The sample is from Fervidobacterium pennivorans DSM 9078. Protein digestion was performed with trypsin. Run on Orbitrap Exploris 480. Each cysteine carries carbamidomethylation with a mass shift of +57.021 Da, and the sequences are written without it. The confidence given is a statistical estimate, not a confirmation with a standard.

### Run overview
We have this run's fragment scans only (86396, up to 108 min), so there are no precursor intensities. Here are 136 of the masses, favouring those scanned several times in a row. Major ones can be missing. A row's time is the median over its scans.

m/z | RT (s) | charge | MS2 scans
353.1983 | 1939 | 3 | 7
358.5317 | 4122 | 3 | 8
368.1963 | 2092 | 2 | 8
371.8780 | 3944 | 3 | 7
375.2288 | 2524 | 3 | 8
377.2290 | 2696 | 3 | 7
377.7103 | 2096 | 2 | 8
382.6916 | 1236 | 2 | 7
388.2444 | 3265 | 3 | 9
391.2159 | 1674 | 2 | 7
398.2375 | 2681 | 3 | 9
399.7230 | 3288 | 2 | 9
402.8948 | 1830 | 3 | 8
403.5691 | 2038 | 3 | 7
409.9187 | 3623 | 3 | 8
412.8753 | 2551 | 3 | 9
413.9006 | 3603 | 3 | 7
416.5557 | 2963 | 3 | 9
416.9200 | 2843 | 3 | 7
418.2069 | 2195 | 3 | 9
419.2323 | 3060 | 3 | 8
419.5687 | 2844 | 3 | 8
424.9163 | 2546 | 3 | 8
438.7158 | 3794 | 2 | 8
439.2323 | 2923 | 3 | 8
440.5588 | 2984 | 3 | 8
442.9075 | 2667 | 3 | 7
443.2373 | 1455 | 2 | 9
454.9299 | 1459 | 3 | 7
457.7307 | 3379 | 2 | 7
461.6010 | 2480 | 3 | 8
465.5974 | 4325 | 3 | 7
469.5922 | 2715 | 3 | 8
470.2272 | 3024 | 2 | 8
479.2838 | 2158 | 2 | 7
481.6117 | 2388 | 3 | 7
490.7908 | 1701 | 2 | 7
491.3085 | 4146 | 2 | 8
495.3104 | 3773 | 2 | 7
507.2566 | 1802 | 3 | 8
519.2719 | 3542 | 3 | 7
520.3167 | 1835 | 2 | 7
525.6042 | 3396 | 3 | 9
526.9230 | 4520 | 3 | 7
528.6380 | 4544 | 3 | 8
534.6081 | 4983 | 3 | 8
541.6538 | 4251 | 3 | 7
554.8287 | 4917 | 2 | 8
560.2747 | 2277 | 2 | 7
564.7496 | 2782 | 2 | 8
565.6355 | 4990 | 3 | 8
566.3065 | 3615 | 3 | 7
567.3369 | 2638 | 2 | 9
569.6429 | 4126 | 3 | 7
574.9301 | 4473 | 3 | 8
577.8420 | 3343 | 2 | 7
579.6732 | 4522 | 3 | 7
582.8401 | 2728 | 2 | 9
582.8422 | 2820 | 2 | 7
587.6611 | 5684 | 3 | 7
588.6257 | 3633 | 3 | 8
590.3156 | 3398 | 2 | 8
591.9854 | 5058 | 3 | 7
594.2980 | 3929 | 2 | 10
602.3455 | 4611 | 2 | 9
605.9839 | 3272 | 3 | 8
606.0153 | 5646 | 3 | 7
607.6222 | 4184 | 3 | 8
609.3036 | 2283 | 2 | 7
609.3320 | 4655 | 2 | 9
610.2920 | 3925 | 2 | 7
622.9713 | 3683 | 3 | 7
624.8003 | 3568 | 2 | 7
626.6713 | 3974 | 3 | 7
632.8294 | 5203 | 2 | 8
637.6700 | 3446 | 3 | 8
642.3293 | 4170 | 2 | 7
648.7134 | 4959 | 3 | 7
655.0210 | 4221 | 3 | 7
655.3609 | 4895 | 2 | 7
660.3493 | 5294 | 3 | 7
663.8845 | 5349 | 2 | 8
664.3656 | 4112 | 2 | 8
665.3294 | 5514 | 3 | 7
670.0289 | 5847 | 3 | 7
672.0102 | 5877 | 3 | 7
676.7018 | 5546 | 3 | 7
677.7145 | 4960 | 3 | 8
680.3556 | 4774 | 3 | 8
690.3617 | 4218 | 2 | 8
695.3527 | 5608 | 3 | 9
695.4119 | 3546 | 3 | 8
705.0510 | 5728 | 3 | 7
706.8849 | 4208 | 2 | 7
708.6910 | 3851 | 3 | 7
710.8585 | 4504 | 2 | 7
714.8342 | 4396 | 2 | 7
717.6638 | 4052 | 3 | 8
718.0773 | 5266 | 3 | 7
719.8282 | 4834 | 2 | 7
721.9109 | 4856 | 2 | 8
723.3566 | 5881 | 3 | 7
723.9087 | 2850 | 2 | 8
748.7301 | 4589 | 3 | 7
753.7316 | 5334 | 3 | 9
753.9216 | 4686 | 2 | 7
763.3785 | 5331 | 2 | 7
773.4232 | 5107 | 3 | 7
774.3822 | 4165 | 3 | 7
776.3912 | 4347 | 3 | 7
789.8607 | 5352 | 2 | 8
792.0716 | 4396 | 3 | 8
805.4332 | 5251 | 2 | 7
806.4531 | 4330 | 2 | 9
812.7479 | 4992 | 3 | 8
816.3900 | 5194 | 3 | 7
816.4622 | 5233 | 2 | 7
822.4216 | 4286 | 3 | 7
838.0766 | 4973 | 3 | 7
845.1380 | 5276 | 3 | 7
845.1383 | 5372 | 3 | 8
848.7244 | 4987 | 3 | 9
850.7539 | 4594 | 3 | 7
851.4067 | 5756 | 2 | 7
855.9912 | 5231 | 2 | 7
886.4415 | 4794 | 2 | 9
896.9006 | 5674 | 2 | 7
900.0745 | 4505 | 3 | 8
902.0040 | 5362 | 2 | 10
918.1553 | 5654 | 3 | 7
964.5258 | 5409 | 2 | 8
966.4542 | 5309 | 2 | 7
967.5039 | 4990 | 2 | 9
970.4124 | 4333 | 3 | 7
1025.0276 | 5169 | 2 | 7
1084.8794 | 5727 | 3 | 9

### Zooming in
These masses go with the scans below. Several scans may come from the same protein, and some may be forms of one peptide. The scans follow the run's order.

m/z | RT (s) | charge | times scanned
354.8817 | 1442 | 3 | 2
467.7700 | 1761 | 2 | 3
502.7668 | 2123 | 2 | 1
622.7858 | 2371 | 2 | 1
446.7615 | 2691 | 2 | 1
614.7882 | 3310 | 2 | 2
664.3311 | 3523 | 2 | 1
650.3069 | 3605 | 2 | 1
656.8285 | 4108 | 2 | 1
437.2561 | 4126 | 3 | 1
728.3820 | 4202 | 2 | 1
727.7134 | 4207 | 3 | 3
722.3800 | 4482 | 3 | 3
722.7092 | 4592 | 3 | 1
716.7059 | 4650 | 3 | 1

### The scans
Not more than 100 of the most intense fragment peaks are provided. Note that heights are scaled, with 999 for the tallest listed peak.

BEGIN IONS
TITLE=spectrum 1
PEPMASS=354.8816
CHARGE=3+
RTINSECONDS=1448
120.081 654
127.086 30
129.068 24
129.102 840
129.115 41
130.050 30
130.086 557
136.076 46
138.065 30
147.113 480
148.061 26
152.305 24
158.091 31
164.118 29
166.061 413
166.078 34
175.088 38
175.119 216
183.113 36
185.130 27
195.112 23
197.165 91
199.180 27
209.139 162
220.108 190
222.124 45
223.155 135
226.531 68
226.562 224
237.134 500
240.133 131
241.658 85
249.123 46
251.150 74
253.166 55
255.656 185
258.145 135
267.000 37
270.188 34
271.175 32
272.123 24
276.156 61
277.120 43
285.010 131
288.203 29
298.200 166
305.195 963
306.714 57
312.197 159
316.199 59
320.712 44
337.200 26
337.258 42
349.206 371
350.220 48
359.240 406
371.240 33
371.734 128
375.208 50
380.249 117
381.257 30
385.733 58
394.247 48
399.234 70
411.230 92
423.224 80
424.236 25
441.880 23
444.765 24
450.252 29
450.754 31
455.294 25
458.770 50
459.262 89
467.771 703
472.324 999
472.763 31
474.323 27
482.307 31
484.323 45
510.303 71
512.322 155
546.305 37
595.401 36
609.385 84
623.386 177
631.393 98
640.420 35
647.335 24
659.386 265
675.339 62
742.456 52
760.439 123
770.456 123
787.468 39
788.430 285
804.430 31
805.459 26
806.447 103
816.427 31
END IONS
Peak labels: y1 147.113 | y2 276.156 | y3 423.224 | y6++ 411.230 | y7++ 467.771 | b5 640.420 | b5++ 320.712 | b6 787.468 | b6++ 394.247 | b7++ 458.770 | y1-H2O 129.102 | y1-NH3 130.086 | y2-H2O 258.145 | y5-H2O 647.335 | y6-NH3 804.430 | y7-NH3++ 459.262 | b3-NH3 381.257 | b4-NH3 510.303 | b4-NH3++ 255.656 | b5-NH3 623.386 | b5-NH3++ 312.197 | b6-NH3 770.456 | b6-NH3++ 385.733 | b7-NH3++ 450.252 | precursor-NH3+++ 349.206 | int(IRE) 399.234 | int(IREL) 512.322 | int(RELF) 546.305 | Imm-F 120.081 | Imm-R 129.115 | b7-NH3++ M+1 450.754
Top hit: KIRELFEK
Posterior probability: 0.99
Alternative assignments: -
From: Theronine dehydrogenase-like Zn-dependent dehydrogenase (Ferpe_0540, H9UAY5)

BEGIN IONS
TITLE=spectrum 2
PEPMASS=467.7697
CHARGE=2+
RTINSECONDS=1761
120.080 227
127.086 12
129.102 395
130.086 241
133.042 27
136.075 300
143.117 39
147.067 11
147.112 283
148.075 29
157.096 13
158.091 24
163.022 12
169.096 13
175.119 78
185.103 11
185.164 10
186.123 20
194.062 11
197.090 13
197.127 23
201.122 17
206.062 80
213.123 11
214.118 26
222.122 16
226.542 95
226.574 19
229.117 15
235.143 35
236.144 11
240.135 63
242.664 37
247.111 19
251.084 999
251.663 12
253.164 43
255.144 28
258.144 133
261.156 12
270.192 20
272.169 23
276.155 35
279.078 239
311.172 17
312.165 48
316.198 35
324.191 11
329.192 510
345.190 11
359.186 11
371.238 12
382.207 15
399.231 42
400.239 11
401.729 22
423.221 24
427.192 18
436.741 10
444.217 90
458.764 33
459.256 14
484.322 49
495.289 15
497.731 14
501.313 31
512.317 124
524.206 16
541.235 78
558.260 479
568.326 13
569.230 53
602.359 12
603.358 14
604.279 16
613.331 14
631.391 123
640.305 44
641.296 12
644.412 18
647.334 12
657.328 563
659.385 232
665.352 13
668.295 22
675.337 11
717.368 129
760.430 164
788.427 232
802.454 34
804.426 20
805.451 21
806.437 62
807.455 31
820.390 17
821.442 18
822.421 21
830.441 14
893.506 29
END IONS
Compared with scan 1, this peptide measures about 128.10 Da lighter. Shared peaks include scan 1's y1, y2 and y3. Moved by the same mass: that scan's b5 to 512.317 (b4 here), b6 to 659.385 (b5 here).
Peak labels: y1 147.112 | y2 276.155 | y3 423.221 | y5 665.352 | y6 821.442 | b2 270.192 | b3 399.231 | b4 512.317 | b5 659.385 | b6 788.427 | y1-H2O 129.102 | y1-NH3 130.086 | y2-H2O 258.144 | y5-H2O 647.334 | y6-NH3 804.426 | b2-NH3 253.164 | b3-NH3 382.207 | b4-NH3 495.289 | a3 371.238 | a4 484.322 | a5 631.391 | a6 760.430 | precursor-H2O++ 458.764 | precursor-NH3++ 459.256 | Imm-F 120.080
Top hit: IRELFEK
Posterior probability: 0.99
Alternative assignments: -
From: Theronine dehydrogenase-like Zn-dependent dehydrogenase (Ferpe_0540, H9UAY5)

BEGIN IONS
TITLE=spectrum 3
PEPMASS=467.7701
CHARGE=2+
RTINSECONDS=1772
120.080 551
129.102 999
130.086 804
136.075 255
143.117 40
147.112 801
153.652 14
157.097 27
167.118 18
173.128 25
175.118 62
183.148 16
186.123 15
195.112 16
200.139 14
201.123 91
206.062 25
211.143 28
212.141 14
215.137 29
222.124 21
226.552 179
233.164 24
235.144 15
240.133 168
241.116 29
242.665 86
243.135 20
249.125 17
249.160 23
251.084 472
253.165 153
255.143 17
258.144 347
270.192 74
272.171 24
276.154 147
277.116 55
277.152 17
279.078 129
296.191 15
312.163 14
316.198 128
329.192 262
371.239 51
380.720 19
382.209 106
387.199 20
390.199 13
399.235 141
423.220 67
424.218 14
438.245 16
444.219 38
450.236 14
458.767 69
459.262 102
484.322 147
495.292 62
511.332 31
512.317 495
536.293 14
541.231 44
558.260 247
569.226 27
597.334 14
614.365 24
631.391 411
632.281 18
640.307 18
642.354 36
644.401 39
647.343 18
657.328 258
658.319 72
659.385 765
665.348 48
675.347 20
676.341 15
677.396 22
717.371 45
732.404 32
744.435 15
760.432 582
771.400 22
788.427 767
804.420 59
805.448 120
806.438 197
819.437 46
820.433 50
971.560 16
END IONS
The same precursor as scan 2 and at about the same time. The peaks in common include that scan's b3, b4, b5, b6, y1, y2, y3 and y5.
Peak labels: y1 147.112 | y2 276.154 | y3 423.220 | y5 665.348 | b2 270.192 | b3 399.235 | b4 512.317 | b5 659.385 | b6 788.427 | y1-H2O 129.102 | y1-NH3 130.086 | y2-H2O 258.144 | y5-H2O 647.343 | y6-NH3 804.420 | b2-NH3 253.165 | b3-NH3 382.209 | b4-NH3 495.292 | b5-NH3 642.354 | b6-NH3 771.400 | a3 371.239 | a4 484.322 | a5 631.391 | a6 760.432 | precursor-H2O++ 458.767 | int(EL-CO) 215.137 | int(EL) 243.135 | int(FE) 277.116 | int(ELF) 390.199 | Imm-F 120.080
Top hit: IRELFEK
Posterior probability: 0.95
Alternative assignments: -
From: Theronine dehydrogenase-like Zn-dependent dehydrogenase (Ferpe_0540, H9UAY5)

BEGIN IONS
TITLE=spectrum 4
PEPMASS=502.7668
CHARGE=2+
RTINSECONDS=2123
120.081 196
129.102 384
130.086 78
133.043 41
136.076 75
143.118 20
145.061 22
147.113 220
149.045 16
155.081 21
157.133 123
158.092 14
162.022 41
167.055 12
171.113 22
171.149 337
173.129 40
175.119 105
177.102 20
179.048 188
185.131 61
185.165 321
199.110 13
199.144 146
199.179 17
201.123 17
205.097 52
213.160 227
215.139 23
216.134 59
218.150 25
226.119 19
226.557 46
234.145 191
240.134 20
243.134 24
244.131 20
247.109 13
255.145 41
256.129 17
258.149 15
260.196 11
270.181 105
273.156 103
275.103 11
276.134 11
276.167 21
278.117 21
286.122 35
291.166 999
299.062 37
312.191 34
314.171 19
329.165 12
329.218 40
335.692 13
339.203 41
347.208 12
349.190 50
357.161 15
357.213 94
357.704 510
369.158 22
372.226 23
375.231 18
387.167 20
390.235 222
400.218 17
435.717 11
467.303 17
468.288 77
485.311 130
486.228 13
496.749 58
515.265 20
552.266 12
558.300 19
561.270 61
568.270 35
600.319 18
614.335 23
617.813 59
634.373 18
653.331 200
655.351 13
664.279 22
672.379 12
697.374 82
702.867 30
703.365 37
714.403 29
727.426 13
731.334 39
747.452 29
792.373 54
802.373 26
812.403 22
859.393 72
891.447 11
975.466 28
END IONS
Peak labels: y1 179.048 | y2 278.117 | y6 664.279 | y7 792.373 | y8 891.447 | b2 213.160 | a2 185.165 | Imm-C(cam) 133.043
Top hit: LVKPGMTVC
Posterior probability: 0.65
Alternative assignments: -
From: Theronine dehydrogenase-like Zn-dependent dehydrogenase (Ferpe_0540, H9UAY5), if the peptide is right

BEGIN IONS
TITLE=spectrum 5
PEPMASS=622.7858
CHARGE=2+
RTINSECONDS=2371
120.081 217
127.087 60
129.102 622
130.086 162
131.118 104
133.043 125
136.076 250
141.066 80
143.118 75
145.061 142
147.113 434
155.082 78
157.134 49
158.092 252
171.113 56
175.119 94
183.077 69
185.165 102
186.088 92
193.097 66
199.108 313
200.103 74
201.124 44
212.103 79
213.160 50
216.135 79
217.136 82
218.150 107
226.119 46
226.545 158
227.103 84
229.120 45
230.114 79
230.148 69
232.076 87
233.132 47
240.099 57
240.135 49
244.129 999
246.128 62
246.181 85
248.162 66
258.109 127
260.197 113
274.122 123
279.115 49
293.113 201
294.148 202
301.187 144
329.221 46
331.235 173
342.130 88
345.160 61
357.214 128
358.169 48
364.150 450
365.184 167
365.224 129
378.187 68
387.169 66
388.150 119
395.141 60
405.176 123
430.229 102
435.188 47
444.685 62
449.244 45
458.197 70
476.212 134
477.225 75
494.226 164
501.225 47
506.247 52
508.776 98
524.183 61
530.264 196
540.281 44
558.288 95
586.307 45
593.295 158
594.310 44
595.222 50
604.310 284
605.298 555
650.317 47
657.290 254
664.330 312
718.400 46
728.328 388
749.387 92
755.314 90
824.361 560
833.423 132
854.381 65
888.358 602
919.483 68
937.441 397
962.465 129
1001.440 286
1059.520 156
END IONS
Peak labels: y1 147.113 | y2 294.148 | y3 365.184 | y4 494.226 | y5 657.290 | y6 728.328 | y7 888.358 | y7++ 444.685 | y8 1001.440 | y8++ 501.225 | b2 145.061 | b3 244.129 | b4 357.214 | y1-H2O 129.102 | y1-NH3 130.086 | y2-CH4SO 230.148 | y3-CH4SO 301.187 | y4-CH4SO 430.229 | y4-H2O 476.212 | y5-CH4SO 593.295 | y6-CH4SO 664.330 | y7-CH4SO 824.361 | y8-CH4SO 937.441 | b3-H2O 226.119 | a3 216.135 | a4 329.221 | int(LCA) 345.160 | int(AYE) 364.150 | int(CAY) 395.141 | int(AYEA) 435.188 | int(CAYE) 524.183 | Imm-C(cam) 133.043 | Imm-Y 136.076
Top hit: SGVLCAYEAM[+15.9949]K
Posterior probability: 0.99
Alternative assignments: -
From: Theronine dehydrogenase-like Zn-dependent dehydrogenase (Ferpe_0540, H9UAY5)
Probably co-isolated: NAPEDIVEETK [z=2] - b2 186.088 | y2 248.162 | y4 506.247 | y6 718.400 | y7 833.423 | y8 962.465 | y9 1059.520

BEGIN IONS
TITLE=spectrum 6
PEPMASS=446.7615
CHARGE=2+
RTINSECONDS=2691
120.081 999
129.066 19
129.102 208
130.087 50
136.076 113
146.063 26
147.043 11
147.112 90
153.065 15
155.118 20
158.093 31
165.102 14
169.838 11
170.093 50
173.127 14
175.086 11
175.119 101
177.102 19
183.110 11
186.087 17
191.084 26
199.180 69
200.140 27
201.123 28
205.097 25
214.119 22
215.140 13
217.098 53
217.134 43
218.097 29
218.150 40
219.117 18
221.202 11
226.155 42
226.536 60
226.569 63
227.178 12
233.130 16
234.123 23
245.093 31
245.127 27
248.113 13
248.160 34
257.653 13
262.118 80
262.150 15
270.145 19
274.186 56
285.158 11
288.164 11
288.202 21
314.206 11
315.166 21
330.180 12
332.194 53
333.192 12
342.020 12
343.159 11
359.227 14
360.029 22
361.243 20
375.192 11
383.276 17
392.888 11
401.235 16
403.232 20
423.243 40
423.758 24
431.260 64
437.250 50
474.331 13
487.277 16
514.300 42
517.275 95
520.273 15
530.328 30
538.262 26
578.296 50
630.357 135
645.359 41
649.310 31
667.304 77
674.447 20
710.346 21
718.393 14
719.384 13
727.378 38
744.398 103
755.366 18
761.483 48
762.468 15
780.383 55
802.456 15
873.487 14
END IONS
Peak labels: y1 147.112 | y2 248.160 | y3 361.243 | y4 474.331 | y6 674.447 | y7 761.483 | b6 645.359 | y1-H2O 129.102 | y1-NH3 130.087 | a2 191.084
Top hit: MSSILITK
Posterior probability: 0.85
Alternative assignments: -
From: Theronine dehydrogenase-like Zn-dependent dehydrogenase (Ferpe_0540, H9UAY5)

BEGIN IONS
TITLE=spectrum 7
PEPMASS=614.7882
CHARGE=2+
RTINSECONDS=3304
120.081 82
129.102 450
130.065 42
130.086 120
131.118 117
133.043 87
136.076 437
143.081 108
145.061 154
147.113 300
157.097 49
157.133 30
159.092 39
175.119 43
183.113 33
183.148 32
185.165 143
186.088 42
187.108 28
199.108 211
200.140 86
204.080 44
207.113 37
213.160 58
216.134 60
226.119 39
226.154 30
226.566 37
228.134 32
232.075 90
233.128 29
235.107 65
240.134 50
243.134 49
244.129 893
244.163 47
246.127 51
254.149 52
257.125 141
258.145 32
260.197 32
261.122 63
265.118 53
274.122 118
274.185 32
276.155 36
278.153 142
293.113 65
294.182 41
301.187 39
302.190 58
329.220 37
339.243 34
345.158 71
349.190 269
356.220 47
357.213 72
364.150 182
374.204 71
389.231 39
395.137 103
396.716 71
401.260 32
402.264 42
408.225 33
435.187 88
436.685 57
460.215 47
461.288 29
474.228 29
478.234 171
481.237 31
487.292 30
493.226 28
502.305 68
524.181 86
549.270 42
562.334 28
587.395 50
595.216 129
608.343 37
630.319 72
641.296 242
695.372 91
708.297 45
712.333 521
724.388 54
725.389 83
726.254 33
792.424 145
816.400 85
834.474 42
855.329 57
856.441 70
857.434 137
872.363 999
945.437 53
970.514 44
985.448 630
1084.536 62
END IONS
Against scan 5, the neutral mass is about 16.00 Da lighter. Recurring here: scan 5's b2, b3, b4 and y1. Shifted by that mass: that scan's y2 to 278.153, y3 to 349.190, y4 to 478.234, y5 to 641.296, y6 to 712.333.
Peak labels: y1 147.113 | y2 278.153 | y3 349.190 | y4 478.234 | y5 641.296 | y6 712.333 | y7 872.363 | y7++ 436.685 | y8 985.448 | y8++ 493.226 | b2 145.061 | b3 244.129 | b4 357.213 | y1-H2O 129.102 | y1-NH3 130.086 | b3-H2O 226.119 | a3 216.134 | a4 329.220 | int(GV) 157.097 | int(VL-CO) 185.165 | int(CA-CO) 204.080 | int(AY-CO) 207.113 | int(VL) 213.160 | int(CA) 232.075 | int(AY) 235.107 | int(LC-CO) 246.127 | int(YE-CO) 265.118 | int(LC) 274.122 | int(YE) 293.113 | int(LCA) 345.158 | int(AYE) 364.150 | int(CAY) 395.137 | int(AYEA) 435.187 | int(CAYE) 524.181 | Imm-C(cam) 133.043 | Imm-Y 136.076
Top hit: SGVLCAYEAMK
Posterior probability: 0.99
Alternative assignments: -
From: Theronine dehydrogenase-like Zn-dependent dehydrogenase (Ferpe_0540, H9UAY5)

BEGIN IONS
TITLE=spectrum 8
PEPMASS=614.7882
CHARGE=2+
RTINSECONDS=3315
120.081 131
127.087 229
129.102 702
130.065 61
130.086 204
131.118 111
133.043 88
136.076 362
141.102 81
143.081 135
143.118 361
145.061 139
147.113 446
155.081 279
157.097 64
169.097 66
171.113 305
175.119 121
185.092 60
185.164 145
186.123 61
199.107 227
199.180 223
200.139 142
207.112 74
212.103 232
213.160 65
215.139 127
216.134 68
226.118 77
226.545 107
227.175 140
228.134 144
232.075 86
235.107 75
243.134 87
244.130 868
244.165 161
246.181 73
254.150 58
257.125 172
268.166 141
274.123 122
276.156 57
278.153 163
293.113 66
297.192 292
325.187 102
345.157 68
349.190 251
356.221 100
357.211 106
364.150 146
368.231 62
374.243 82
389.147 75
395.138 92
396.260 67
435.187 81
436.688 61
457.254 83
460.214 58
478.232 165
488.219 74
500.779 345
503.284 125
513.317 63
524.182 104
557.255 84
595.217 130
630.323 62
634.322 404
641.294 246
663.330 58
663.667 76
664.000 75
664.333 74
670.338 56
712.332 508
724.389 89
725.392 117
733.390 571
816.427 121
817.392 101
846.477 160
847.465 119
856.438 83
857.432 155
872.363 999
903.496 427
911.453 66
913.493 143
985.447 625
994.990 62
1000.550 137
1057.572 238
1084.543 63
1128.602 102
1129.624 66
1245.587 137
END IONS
The same precursor as scan 7 and at about the same time. Recurring here: that scan's y2, y3, y4, y5, y6, y7, y7++ and y8.
Peak labels: y1 147.113 | y2 278.153 | y3 349.190 | y4 478.232 | y5 641.294 | y6 712.332 | y7 872.363 | y7++ 436.688 | y8 985.447 | b2 145.061 | b3 244.130 | b4 357.211 | y1-H2O 129.102 | y1-NH3 130.086 | b3-H2O 226.118 | a3 216.134 | int(LCA) 345.157 | int(AYE) 364.150 | int(CAY) 395.138 | int(AYEA) 435.187 | int(CAYE) 524.182 | Imm-C(cam) 133.043 | Imm-Y 136.076
Top hit: SGVLCAYEAMK
Posterior probability: 0.99
Alternative assignments: -
From: Theronine dehydrogenase-like Zn-dependent dehydrogenase (Ferpe_0540, H9UAY5)
Probably co-isolated: VAGPGLVMEQVK [z=2] - b2 171.113 | b3 228.134 | y2 246.181 | b4 325.187 | y4 503.284 | y5 634.322 | y6 733.390 | y7 846.477 | y8 903.496 | y9 1000.550 | y10 1057.572 | y11 1128.602

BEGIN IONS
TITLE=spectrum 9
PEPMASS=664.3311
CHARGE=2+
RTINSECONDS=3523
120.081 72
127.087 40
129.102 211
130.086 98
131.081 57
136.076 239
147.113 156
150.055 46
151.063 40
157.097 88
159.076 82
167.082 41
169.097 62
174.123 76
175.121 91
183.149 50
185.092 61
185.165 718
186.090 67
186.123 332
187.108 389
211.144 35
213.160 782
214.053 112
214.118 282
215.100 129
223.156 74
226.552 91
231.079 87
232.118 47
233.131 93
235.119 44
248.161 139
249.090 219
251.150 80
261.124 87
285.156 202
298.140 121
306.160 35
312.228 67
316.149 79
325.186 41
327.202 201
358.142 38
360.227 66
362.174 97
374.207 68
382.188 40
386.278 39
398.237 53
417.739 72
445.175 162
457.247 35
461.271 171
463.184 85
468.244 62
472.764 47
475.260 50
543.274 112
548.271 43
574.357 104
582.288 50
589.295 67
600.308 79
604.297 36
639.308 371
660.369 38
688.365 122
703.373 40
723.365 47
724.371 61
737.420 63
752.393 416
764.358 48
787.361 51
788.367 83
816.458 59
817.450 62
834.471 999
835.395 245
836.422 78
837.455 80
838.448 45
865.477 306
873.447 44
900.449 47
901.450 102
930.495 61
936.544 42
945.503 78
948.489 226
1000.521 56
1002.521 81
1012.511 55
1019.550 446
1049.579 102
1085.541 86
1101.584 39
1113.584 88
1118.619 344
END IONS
Peak labels: y1 147.113 | y2 248.161 | y4 468.244 | y5 582.288 | y6 639.308 | y7 752.393 | y8 865.477 | y9 1012.511 | b2 215.100 | b3 316.149 | b4 463.184 | y1-H2O 129.102 | y1-NH3 130.086 | b3-H2O 298.140 | b4-H2O 445.175 | a2 187.108 | int(IGN) 285.156 | int(TM[+15.9949]I) 362.174 | int(M[+15.9949]II) 374.207 | int(IIGN) 398.237 | int(TM[+15.9949]II) 475.260 | Imm-Y 136.076
Top hit: DVTM[+15.9949]IIGNGYTK
Posterior probability: 0.99
Alternative assignments: -
From: Theronine dehydrogenase-like Zn-dependent dehydrogenase (Ferpe_0540, H9UAY5)

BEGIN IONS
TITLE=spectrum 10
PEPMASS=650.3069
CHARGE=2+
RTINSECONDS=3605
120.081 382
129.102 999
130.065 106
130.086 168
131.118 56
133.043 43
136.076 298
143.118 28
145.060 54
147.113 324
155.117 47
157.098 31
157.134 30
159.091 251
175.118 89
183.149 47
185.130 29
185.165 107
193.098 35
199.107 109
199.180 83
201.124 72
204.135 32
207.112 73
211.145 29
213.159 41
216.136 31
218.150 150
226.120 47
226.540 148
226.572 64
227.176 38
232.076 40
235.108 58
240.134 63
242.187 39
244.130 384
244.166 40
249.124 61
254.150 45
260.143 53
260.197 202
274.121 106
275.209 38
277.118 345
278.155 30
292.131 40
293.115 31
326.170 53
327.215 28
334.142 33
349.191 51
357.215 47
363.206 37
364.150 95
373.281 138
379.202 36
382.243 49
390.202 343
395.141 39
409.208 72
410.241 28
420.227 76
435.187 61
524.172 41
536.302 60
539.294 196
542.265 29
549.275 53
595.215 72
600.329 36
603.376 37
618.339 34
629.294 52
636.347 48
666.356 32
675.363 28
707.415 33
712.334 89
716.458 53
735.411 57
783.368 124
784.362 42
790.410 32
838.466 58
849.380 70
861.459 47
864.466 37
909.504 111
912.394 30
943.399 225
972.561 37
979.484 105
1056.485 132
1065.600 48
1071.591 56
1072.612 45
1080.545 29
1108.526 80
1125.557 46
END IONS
Compared with scan 7, this peptide measures about 71.04 Da heavier. Shared peaks include scan 7's b2, b3 and b4. Shifted by that mass: scan 7's y1 to 218.150 (y2 here), y2 to 349.191 (y3 here), y3 to 420.227 (y4 here), y4 to 549.275 (y5 here), y5 to 712.334 (y6 here).
Peak labels: y2 218.150 | y3 349.191 | y4 420.227 | y5 549.275 | y6 712.334 | y7 783.368 | y8 943.399 | y9 1056.485 | b2 145.060 | b3 244.130 | b4 357.215 | y2-NH3 201.124 | b3-H2O 226.120 | a3 216.136 | int(AYE) 364.150 | int(CAY) 395.141 | int(AYEA) 435.187 | Imm-C(cam) 133.043 | Imm-Y 136.076
Top hit: SGVLCAYEAMKA
Posterior probability: 0.99
Alternative assignments: -
From: Theronine dehydrogenase-like Zn-dependent dehydrogenase (Ferpe_0540, H9UAY5)

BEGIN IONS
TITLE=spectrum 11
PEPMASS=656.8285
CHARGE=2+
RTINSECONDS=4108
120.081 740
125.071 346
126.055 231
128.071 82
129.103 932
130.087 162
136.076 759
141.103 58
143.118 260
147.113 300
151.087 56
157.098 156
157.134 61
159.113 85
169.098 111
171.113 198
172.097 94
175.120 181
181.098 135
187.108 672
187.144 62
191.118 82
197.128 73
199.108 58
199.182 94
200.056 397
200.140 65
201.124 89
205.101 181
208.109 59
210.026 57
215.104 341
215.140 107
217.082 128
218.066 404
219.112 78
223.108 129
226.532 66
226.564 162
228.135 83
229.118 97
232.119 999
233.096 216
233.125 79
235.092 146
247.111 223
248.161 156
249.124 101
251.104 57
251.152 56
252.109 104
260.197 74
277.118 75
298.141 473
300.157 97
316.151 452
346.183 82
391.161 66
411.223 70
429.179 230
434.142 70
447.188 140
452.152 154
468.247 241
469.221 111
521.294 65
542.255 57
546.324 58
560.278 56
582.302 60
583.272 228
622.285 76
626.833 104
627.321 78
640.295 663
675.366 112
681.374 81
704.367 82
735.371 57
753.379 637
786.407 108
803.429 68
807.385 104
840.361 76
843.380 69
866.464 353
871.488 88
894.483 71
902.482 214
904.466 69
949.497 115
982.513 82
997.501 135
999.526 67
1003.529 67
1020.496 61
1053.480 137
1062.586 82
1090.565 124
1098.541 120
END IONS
Relative to scan 9, this peptide measures about 15.01 Da lighter. The peaks in common include scan 9's b2, b3, y1, y2 and y4. Moved by the same mass: that scan's y9 to 997.501.
Peak labels: y1 147.113 | y2 248.161 | y3 411.223 | y4 468.247 | y5 583.272 | y6 640.295 | y7 753.379 | y8 866.464 | y9 997.501 | y10 1098.541 | b2 215.104 | b3 316.151 | b4 447.188 | b5 560.278 | y1-H2O 129.103 | y1-NH3 130.087 | y6-H2O 622.285 | y7-H2O 735.371 | b3-H2O 298.141 | b4-H2O 429.179 | a2 187.108 | int(TMI) 346.183 | Imm-Y 136.076
Top hit: DVTMIIGN[+0.9840]GYTK
Posterior probability: 0.99
Alternative assignments: -
From: Theronine dehydrogenase-like Zn-dependent dehydrogenase (Ferpe_0540, H9UAY5)

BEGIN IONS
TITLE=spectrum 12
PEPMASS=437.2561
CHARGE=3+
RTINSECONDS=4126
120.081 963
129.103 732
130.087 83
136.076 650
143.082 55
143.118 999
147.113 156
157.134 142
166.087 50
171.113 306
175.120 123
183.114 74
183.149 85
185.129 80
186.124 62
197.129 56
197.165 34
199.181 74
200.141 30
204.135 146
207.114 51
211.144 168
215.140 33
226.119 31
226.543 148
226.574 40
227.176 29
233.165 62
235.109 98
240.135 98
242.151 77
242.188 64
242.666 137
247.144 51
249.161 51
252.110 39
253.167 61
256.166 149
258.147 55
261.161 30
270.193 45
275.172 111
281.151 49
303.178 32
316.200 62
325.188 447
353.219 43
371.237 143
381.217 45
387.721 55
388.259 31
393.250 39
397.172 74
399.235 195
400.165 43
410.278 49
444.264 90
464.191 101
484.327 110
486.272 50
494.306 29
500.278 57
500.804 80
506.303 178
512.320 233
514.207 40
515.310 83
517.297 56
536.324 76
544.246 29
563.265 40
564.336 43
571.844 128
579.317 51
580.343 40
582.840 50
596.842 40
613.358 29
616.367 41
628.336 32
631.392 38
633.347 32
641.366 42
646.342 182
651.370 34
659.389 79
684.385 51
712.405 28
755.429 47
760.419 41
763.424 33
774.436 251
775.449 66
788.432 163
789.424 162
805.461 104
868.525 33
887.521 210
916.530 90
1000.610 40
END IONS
Relative to scan 3, the neutral mass is about 375.22 Da heavier. Recurring here: scan 3's b2, b3, b4, b5 and b6. Moved by the same mass: scan 3's y2 to 651.370 (y5 here).
Peak labels: y2 281.151 | y5 651.370 | b2 270.193 | b3 399.235 | b4 512.320 | b5 659.389 | b6 788.432 | b7 916.530 | b8++ 515.310 | b9++ 596.842 | b2-NH3 253.167 | b4-H2O 494.306 | b8-H2O++ 506.303 | a3 371.237 | a4 484.327 | a5 631.392 | Imm-F 120.081 | Imm-Y 136.076
Top hit: IRELFEKLYV
Posterior probability: 0.99
Alternative assignments: -
From: Theronine dehydrogenase-like Zn-dependent dehydrogenase (Ferpe_0540, H9UAY5)

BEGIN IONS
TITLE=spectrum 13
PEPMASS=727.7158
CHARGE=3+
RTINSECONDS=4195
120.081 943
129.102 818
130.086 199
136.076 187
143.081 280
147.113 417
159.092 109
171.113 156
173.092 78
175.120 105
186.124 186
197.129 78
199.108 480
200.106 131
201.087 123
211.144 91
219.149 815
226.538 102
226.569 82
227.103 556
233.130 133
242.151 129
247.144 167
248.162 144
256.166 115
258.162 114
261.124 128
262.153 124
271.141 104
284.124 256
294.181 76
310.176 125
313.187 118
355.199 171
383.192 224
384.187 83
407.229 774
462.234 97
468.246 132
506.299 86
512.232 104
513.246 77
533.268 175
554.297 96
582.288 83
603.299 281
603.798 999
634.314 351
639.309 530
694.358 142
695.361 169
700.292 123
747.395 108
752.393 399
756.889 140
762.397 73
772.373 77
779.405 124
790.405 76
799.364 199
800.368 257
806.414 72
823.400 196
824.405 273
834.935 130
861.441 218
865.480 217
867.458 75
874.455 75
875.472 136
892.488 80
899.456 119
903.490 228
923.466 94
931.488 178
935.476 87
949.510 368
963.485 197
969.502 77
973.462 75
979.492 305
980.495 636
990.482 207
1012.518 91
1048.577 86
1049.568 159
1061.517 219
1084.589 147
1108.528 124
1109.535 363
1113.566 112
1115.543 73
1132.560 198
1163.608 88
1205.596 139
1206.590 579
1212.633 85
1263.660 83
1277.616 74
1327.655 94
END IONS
Relative to scan 9, this peptide measures about 853.48 Da heavier. The peaks in common include that scan's y1, y2, y4, y5, y6, y7, y8 and y9.
Peak labels: y1 147.113 | y2 248.162 | y4 468.246 | y5 582.288 | y6 639.309 | y7 752.393 | y8 865.480 | y9 1012.518 | y10 1113.566 | y11 1212.633 | y12 1327.655 | y14++ 756.889 | y16++ 834.935 | y17++ 899.456 | y19++ 963.485 | b2 143.081 | b3 256.166 | b4 313.187 | b11 969.502 | y1-H2O 129.102 | y1-NH3 130.086 | y10-CH4SO 1049.568 | y12-CH4SO 1263.660 | y17-CH4SO++ 867.458 | y19-CH4SO++ 931.488 | Imm-Y 136.076
Top hit: AALGAEGVGKDVTM[+15.9949]IIGNGYTK
Posterior probability: 0.90
Alternative assignments: -
From: Theronine dehydrogenase-like Zn-dependent dehydrogenase (Ferpe_0540, H9UAY5)
Probably co-isolated: LEHTIANLGVAAENLTAAESR [z=3] - y1 175.120 | y2 262.153 | y4 462.234 | y5 533.268 | y6 634.314 | y7 747.395 | b7 779.405 | y8 861.441 | b8 892.488 | b9 949.510 | y9 990.482 | b10 1048.577 | y10 1061.517 | y11 1132.560

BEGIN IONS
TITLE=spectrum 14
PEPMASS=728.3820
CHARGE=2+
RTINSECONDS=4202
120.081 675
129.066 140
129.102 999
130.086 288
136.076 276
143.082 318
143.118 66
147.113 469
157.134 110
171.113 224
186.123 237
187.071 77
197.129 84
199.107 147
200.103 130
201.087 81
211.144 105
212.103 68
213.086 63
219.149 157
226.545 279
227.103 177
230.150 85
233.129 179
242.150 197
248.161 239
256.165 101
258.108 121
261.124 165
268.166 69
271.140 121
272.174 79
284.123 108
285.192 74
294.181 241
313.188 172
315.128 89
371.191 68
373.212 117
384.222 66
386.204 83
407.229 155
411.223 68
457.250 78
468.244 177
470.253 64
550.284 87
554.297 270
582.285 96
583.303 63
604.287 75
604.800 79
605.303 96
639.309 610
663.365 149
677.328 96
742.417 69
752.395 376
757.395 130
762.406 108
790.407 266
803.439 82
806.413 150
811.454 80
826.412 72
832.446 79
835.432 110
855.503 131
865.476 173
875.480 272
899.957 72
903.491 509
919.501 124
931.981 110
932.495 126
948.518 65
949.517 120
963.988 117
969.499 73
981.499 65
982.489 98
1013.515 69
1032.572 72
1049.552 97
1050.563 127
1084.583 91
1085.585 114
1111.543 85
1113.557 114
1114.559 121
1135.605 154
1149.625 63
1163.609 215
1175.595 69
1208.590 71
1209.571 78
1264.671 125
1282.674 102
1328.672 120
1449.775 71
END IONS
Against scan 9, this peptide measures about 128.10 Da heavier. The peaks in common include that scan's y1, y2, y4, y5, y6, y7 and y8.
Peak labels: y1 147.113 | y2 248.161 | y3 411.223 | y4 468.244 | y5 582.285 | y6 639.309 | y7 752.395 | y8 865.476 | y10 1113.557 | b11 1208.590 | b11++ 604.800 | y1-H2O 129.102 | y1-NH3 130.086 | y2-H2O 230.150 | y9-CH4SO 948.518 | b2-NH3 227.103 | Imm-Y 136.076 | b11++ M+1 605.303 | y10 M+1 1114.559
Top hit: KDVTM[+15.9949]IIGNGYTK
Posterior probability: 0.99
Alternative assignments: -
From: Theronine dehydrogenase-like Zn-dependent dehydrogenase (Ferpe_0540, H9UAY5)

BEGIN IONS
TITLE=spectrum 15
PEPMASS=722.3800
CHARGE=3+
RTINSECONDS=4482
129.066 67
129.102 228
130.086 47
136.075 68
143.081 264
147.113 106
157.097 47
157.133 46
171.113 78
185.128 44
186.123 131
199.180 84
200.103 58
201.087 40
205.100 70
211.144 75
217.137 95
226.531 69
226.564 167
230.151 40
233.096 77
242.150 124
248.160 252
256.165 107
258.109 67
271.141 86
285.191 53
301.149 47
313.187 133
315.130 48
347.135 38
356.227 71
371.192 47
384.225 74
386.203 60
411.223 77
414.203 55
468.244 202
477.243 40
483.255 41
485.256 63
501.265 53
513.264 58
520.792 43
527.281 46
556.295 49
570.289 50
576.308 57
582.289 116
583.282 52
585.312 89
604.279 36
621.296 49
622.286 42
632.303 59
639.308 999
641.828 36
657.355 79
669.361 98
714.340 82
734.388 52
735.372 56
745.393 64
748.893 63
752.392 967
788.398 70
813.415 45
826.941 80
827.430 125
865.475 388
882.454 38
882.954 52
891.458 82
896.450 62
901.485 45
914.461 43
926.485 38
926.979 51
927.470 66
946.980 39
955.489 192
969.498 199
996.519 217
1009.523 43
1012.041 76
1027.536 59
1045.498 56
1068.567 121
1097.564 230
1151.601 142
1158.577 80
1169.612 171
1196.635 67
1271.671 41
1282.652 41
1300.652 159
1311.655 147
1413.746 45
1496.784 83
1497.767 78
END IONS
Relative to scan 13, this peptide measures about 16.01 Da lighter. The peaks in common include scan 13's b11, y1, y2, y4, y5, y6, y7 and y8. Moved by the same mass, divided by the ion's charge: that scan's y9 to 996.519, y10 to 1097.564, y11 to 1196.635, y12 to 1311.655, y14++ to 748.893.
Peak labels: y1 147.113 | y2 248.160 | y3 411.223 | y4 468.244 | y5 582.289 | y6 639.308 | y7 752.392 | y8 865.475 | y9 996.519 | y10 1097.564 | y11 1196.635 | y12 1311.655 | y14 1496.784 | y14++ 748.893 | y16++ 826.941 | y17++ 891.458 | y18++ 926.979 | y19++ 955.489 | y20++ 1012.041 | b2 143.081 | b3 256.165 | b4 313.187 | b5 384.225 | b6 513.264 | b7 570.289 | b8 669.361 | b11 969.498 | b11++ 485.256 | b12 1068.567 | b13 1169.612 | b13++ 585.312 | b14 1300.652 | b15 1413.746 | y1-H2O 129.102 | y1-NH3 130.086 | y2-H2O 230.151 | y6-H2O 621.296 | y6-NH3 622.286 | y7-H2O 734.388 | y7-NH3 735.372 | y17-H2O++ 882.454 | y17-NH3++ 882.954 | y19-NH3++ 946.980 | b13-H2O 1151.601 | b13-H2O++ 576.308 | b14-H2O 1282.652 | b14-H2O++ 641.828 | a4 285.191 | a5 356.227 | int(GA) 129.066 | int(GV) 157.097 | int(AL-CO) 157.133 | int(LG) 171.113 | int(AL) 185.128 | int(GK) 186.123 | int(AE) 201.087 | int(TM-CO) 205.100 | int(TM) 233.096 | int(ALG) 242.150 | int(GAE) 258.109 | int(GKD) 301.149 | int(GAEG) 315.130 | int(LGAE) 371.192 | Imm-Y 136.075
Top hit: AALGAEGVGKDVTMIIGNGYTK
Posterior probability: 0.99
Alternative assignments: -
From: Theronine dehydrogenase-like Zn-dependent dehydrogenase (Ferpe_0540, H9UAY5)

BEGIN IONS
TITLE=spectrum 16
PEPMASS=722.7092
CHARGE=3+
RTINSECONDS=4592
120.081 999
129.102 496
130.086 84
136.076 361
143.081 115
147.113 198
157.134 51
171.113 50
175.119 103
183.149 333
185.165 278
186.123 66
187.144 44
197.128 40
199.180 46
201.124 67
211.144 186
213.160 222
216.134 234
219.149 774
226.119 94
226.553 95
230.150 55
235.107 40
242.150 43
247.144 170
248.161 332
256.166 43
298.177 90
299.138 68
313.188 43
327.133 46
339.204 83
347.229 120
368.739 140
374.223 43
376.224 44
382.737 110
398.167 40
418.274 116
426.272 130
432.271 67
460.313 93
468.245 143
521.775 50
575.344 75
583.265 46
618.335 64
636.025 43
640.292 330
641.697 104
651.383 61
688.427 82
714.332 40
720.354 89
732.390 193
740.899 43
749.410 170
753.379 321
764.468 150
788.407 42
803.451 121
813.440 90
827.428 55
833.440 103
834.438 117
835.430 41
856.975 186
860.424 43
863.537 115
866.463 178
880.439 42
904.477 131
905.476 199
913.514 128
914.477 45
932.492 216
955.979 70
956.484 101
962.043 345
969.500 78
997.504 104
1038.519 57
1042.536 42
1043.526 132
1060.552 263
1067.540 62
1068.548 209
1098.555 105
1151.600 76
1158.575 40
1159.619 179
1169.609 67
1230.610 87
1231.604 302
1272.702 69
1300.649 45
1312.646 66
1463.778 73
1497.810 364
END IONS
Relative to scan 15, this peptide measures about 0.99 Da heavier. Recurring here: that scan's b3, b4, b11, b13, b14, y1, y2 and y4. Moved by the same mass: scan 15's y6 to 640.292, y7 to 753.379, y8 to 866.463, y9 to 997.504, y10 to 1098.555.
Peak labels: y1 147.113 | y2 248.161 | y4 468.245 | y6 640.292 | y7 753.379 | y8 866.463 | y9 997.504 | y10 1098.555 | y12 1312.646 | y16++ 827.428 | y19++ 955.979 | b2 143.081 | b3 256.166 | b4 313.188 | b11 969.500 | b13 1169.609 | b14 1300.649 | y1-H2O 129.102 | y1-NH3 130.086 | y2-H2O 230.150 | b13-H2O 1151.600 | int(ALG) 242.150 | Imm-Y 136.076 | y19++ M+1 956.484
Top hit: AALGAEGVGKDVTMIIGN[+0.9840]GYTK
Posterior probability: 0.99
Alternative assignments: -
From: Theronine dehydrogenase-like Zn-dependent dehydrogenase (Ferpe_0540, H9UAY5)

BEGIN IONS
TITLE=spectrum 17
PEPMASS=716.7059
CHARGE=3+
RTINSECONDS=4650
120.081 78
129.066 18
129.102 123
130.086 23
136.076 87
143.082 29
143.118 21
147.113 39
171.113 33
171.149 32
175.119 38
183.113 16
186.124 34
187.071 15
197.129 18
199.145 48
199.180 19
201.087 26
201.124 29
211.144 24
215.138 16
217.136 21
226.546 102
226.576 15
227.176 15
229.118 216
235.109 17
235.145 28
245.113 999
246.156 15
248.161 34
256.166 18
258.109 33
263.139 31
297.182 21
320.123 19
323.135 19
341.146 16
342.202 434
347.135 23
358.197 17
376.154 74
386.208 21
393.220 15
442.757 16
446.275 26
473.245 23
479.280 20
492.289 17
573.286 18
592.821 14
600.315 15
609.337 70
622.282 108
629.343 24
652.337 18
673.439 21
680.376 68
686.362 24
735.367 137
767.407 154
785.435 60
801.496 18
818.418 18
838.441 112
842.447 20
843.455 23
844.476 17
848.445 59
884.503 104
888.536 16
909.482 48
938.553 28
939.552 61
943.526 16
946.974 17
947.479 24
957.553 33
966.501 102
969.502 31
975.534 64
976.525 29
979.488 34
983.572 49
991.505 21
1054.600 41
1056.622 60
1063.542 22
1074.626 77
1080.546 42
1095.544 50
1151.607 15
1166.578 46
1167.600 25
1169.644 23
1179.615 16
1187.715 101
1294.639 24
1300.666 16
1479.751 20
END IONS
Peak labels: y1 147.113 | y2 248.161 | y6 622.282 | y7 735.367 | y8 848.445 | y9 979.488 | y10 1080.546 | y11 1179.615 | y12 1294.639 | y14 1479.751 | y16++ 818.418 | y19++ 946.974 | b2 143.082 | b3 256.166 | b11 969.502 | b14 1300.666 | y1-H2O 129.102 | y1-NH3 130.086 | y3-H2O 393.220 | b13-H2O 1151.607 | Imm-Y 136.076 | y19++ M+1 947.479
Top hit: AALGAEGVGKDVTMIIGN[-17.0265]GYTK
Posterior probability: 0.35
Alternative assignments: -
From: Theronine dehydrogenase-like Zn-dependent dehydrogenase (Ferpe_0540, H9UAY5), if the peptide is right

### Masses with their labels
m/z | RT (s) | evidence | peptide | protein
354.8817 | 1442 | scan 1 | KIRELFEK | Theronine dehydrogenase-like Zn-dependent dehydrogenase (H9UAY5)
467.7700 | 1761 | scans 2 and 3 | IRELFEK | Theronine dehydrogenase-like Zn-dependent dehydrogenase (H9UAY5)
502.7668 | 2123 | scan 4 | LVKPGMTVC (uncertain) | Theronine dehydrogenase-like Zn-dependent dehydrogenase (H9UAY5), if the peptide is right
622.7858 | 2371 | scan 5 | SGVLCAYEAM[+15.9949]K | Theronine dehydrogenase-like Zn-dependent dehydrogenase (H9UAY5)
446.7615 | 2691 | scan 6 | MSSILITK | Theronine dehydrogenase-like Zn-dependent dehydrogenase (H9UAY5)
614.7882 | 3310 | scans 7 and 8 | SGVLCAYEAMK | Theronine dehydrogenase-like Zn-dependent dehydrogenase (H9UAY5)
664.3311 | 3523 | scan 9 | DVTM[+15.9949]IIGNGYTK | Theronine dehydrogenase-like Zn-dependent dehydrogenase (H9UAY5)
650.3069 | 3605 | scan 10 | SGVLCAYEAMKA | Theronine dehydrogenase-like Zn-dependent dehydrogenase (H9UAY5)
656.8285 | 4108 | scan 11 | DVTMIIGN[+0.9840]GYTK | Theronine dehydrogenase-like Zn-dependent dehydrogenase (H9UAY5)
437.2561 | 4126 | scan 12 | IRELFEKLYV | Theronine dehydrogenase-like Zn-dependent dehydrogenase (H9UAY5)
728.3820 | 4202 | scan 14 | KDVTM[+15.9949]IIGNGYTK | Theronine dehydrogenase-like Zn-dependent dehydrogenase (H9UAY5)
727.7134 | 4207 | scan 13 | AALGAEGVGKDVTM[+15.9949]IIGNGYTK | Theronine dehydrogenase-like Zn-dependent dehydrogenase (H9UAY5)
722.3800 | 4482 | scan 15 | AALGAEGVGKDVTMIIGNGYTK | Theronine dehydrogenase-like Zn-dependent dehydrogenase (H9UAY5)
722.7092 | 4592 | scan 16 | AALGAEGVGKDVTMIIGN[+0.9840]GYTK | Theronine dehydrogenase-like Zn-dependent dehydrogenase (H9UAY5)
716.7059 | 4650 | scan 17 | AALGAEGVGKDVTMIIGN[-17.0265]GYTK (only a guess) | Theronine dehydrogenase-like Zn-dependent dehydrogenase (H9UAY5), if the peptide is right

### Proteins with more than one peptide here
- Scans 1, 2, 3, 5, 6, 7, 8, 9, 10, 11, 12, 13, 14, 15 and 16: 9 peptides of Theronine dehydrogenase-like Zn-dependent dehydrogenase (Ferpe_0540, H9UAY5). These scans cover residues 197-208, 275-282, 299-320 and 335-345 of its 345 residues. Scans 4 and 17 may belong here too.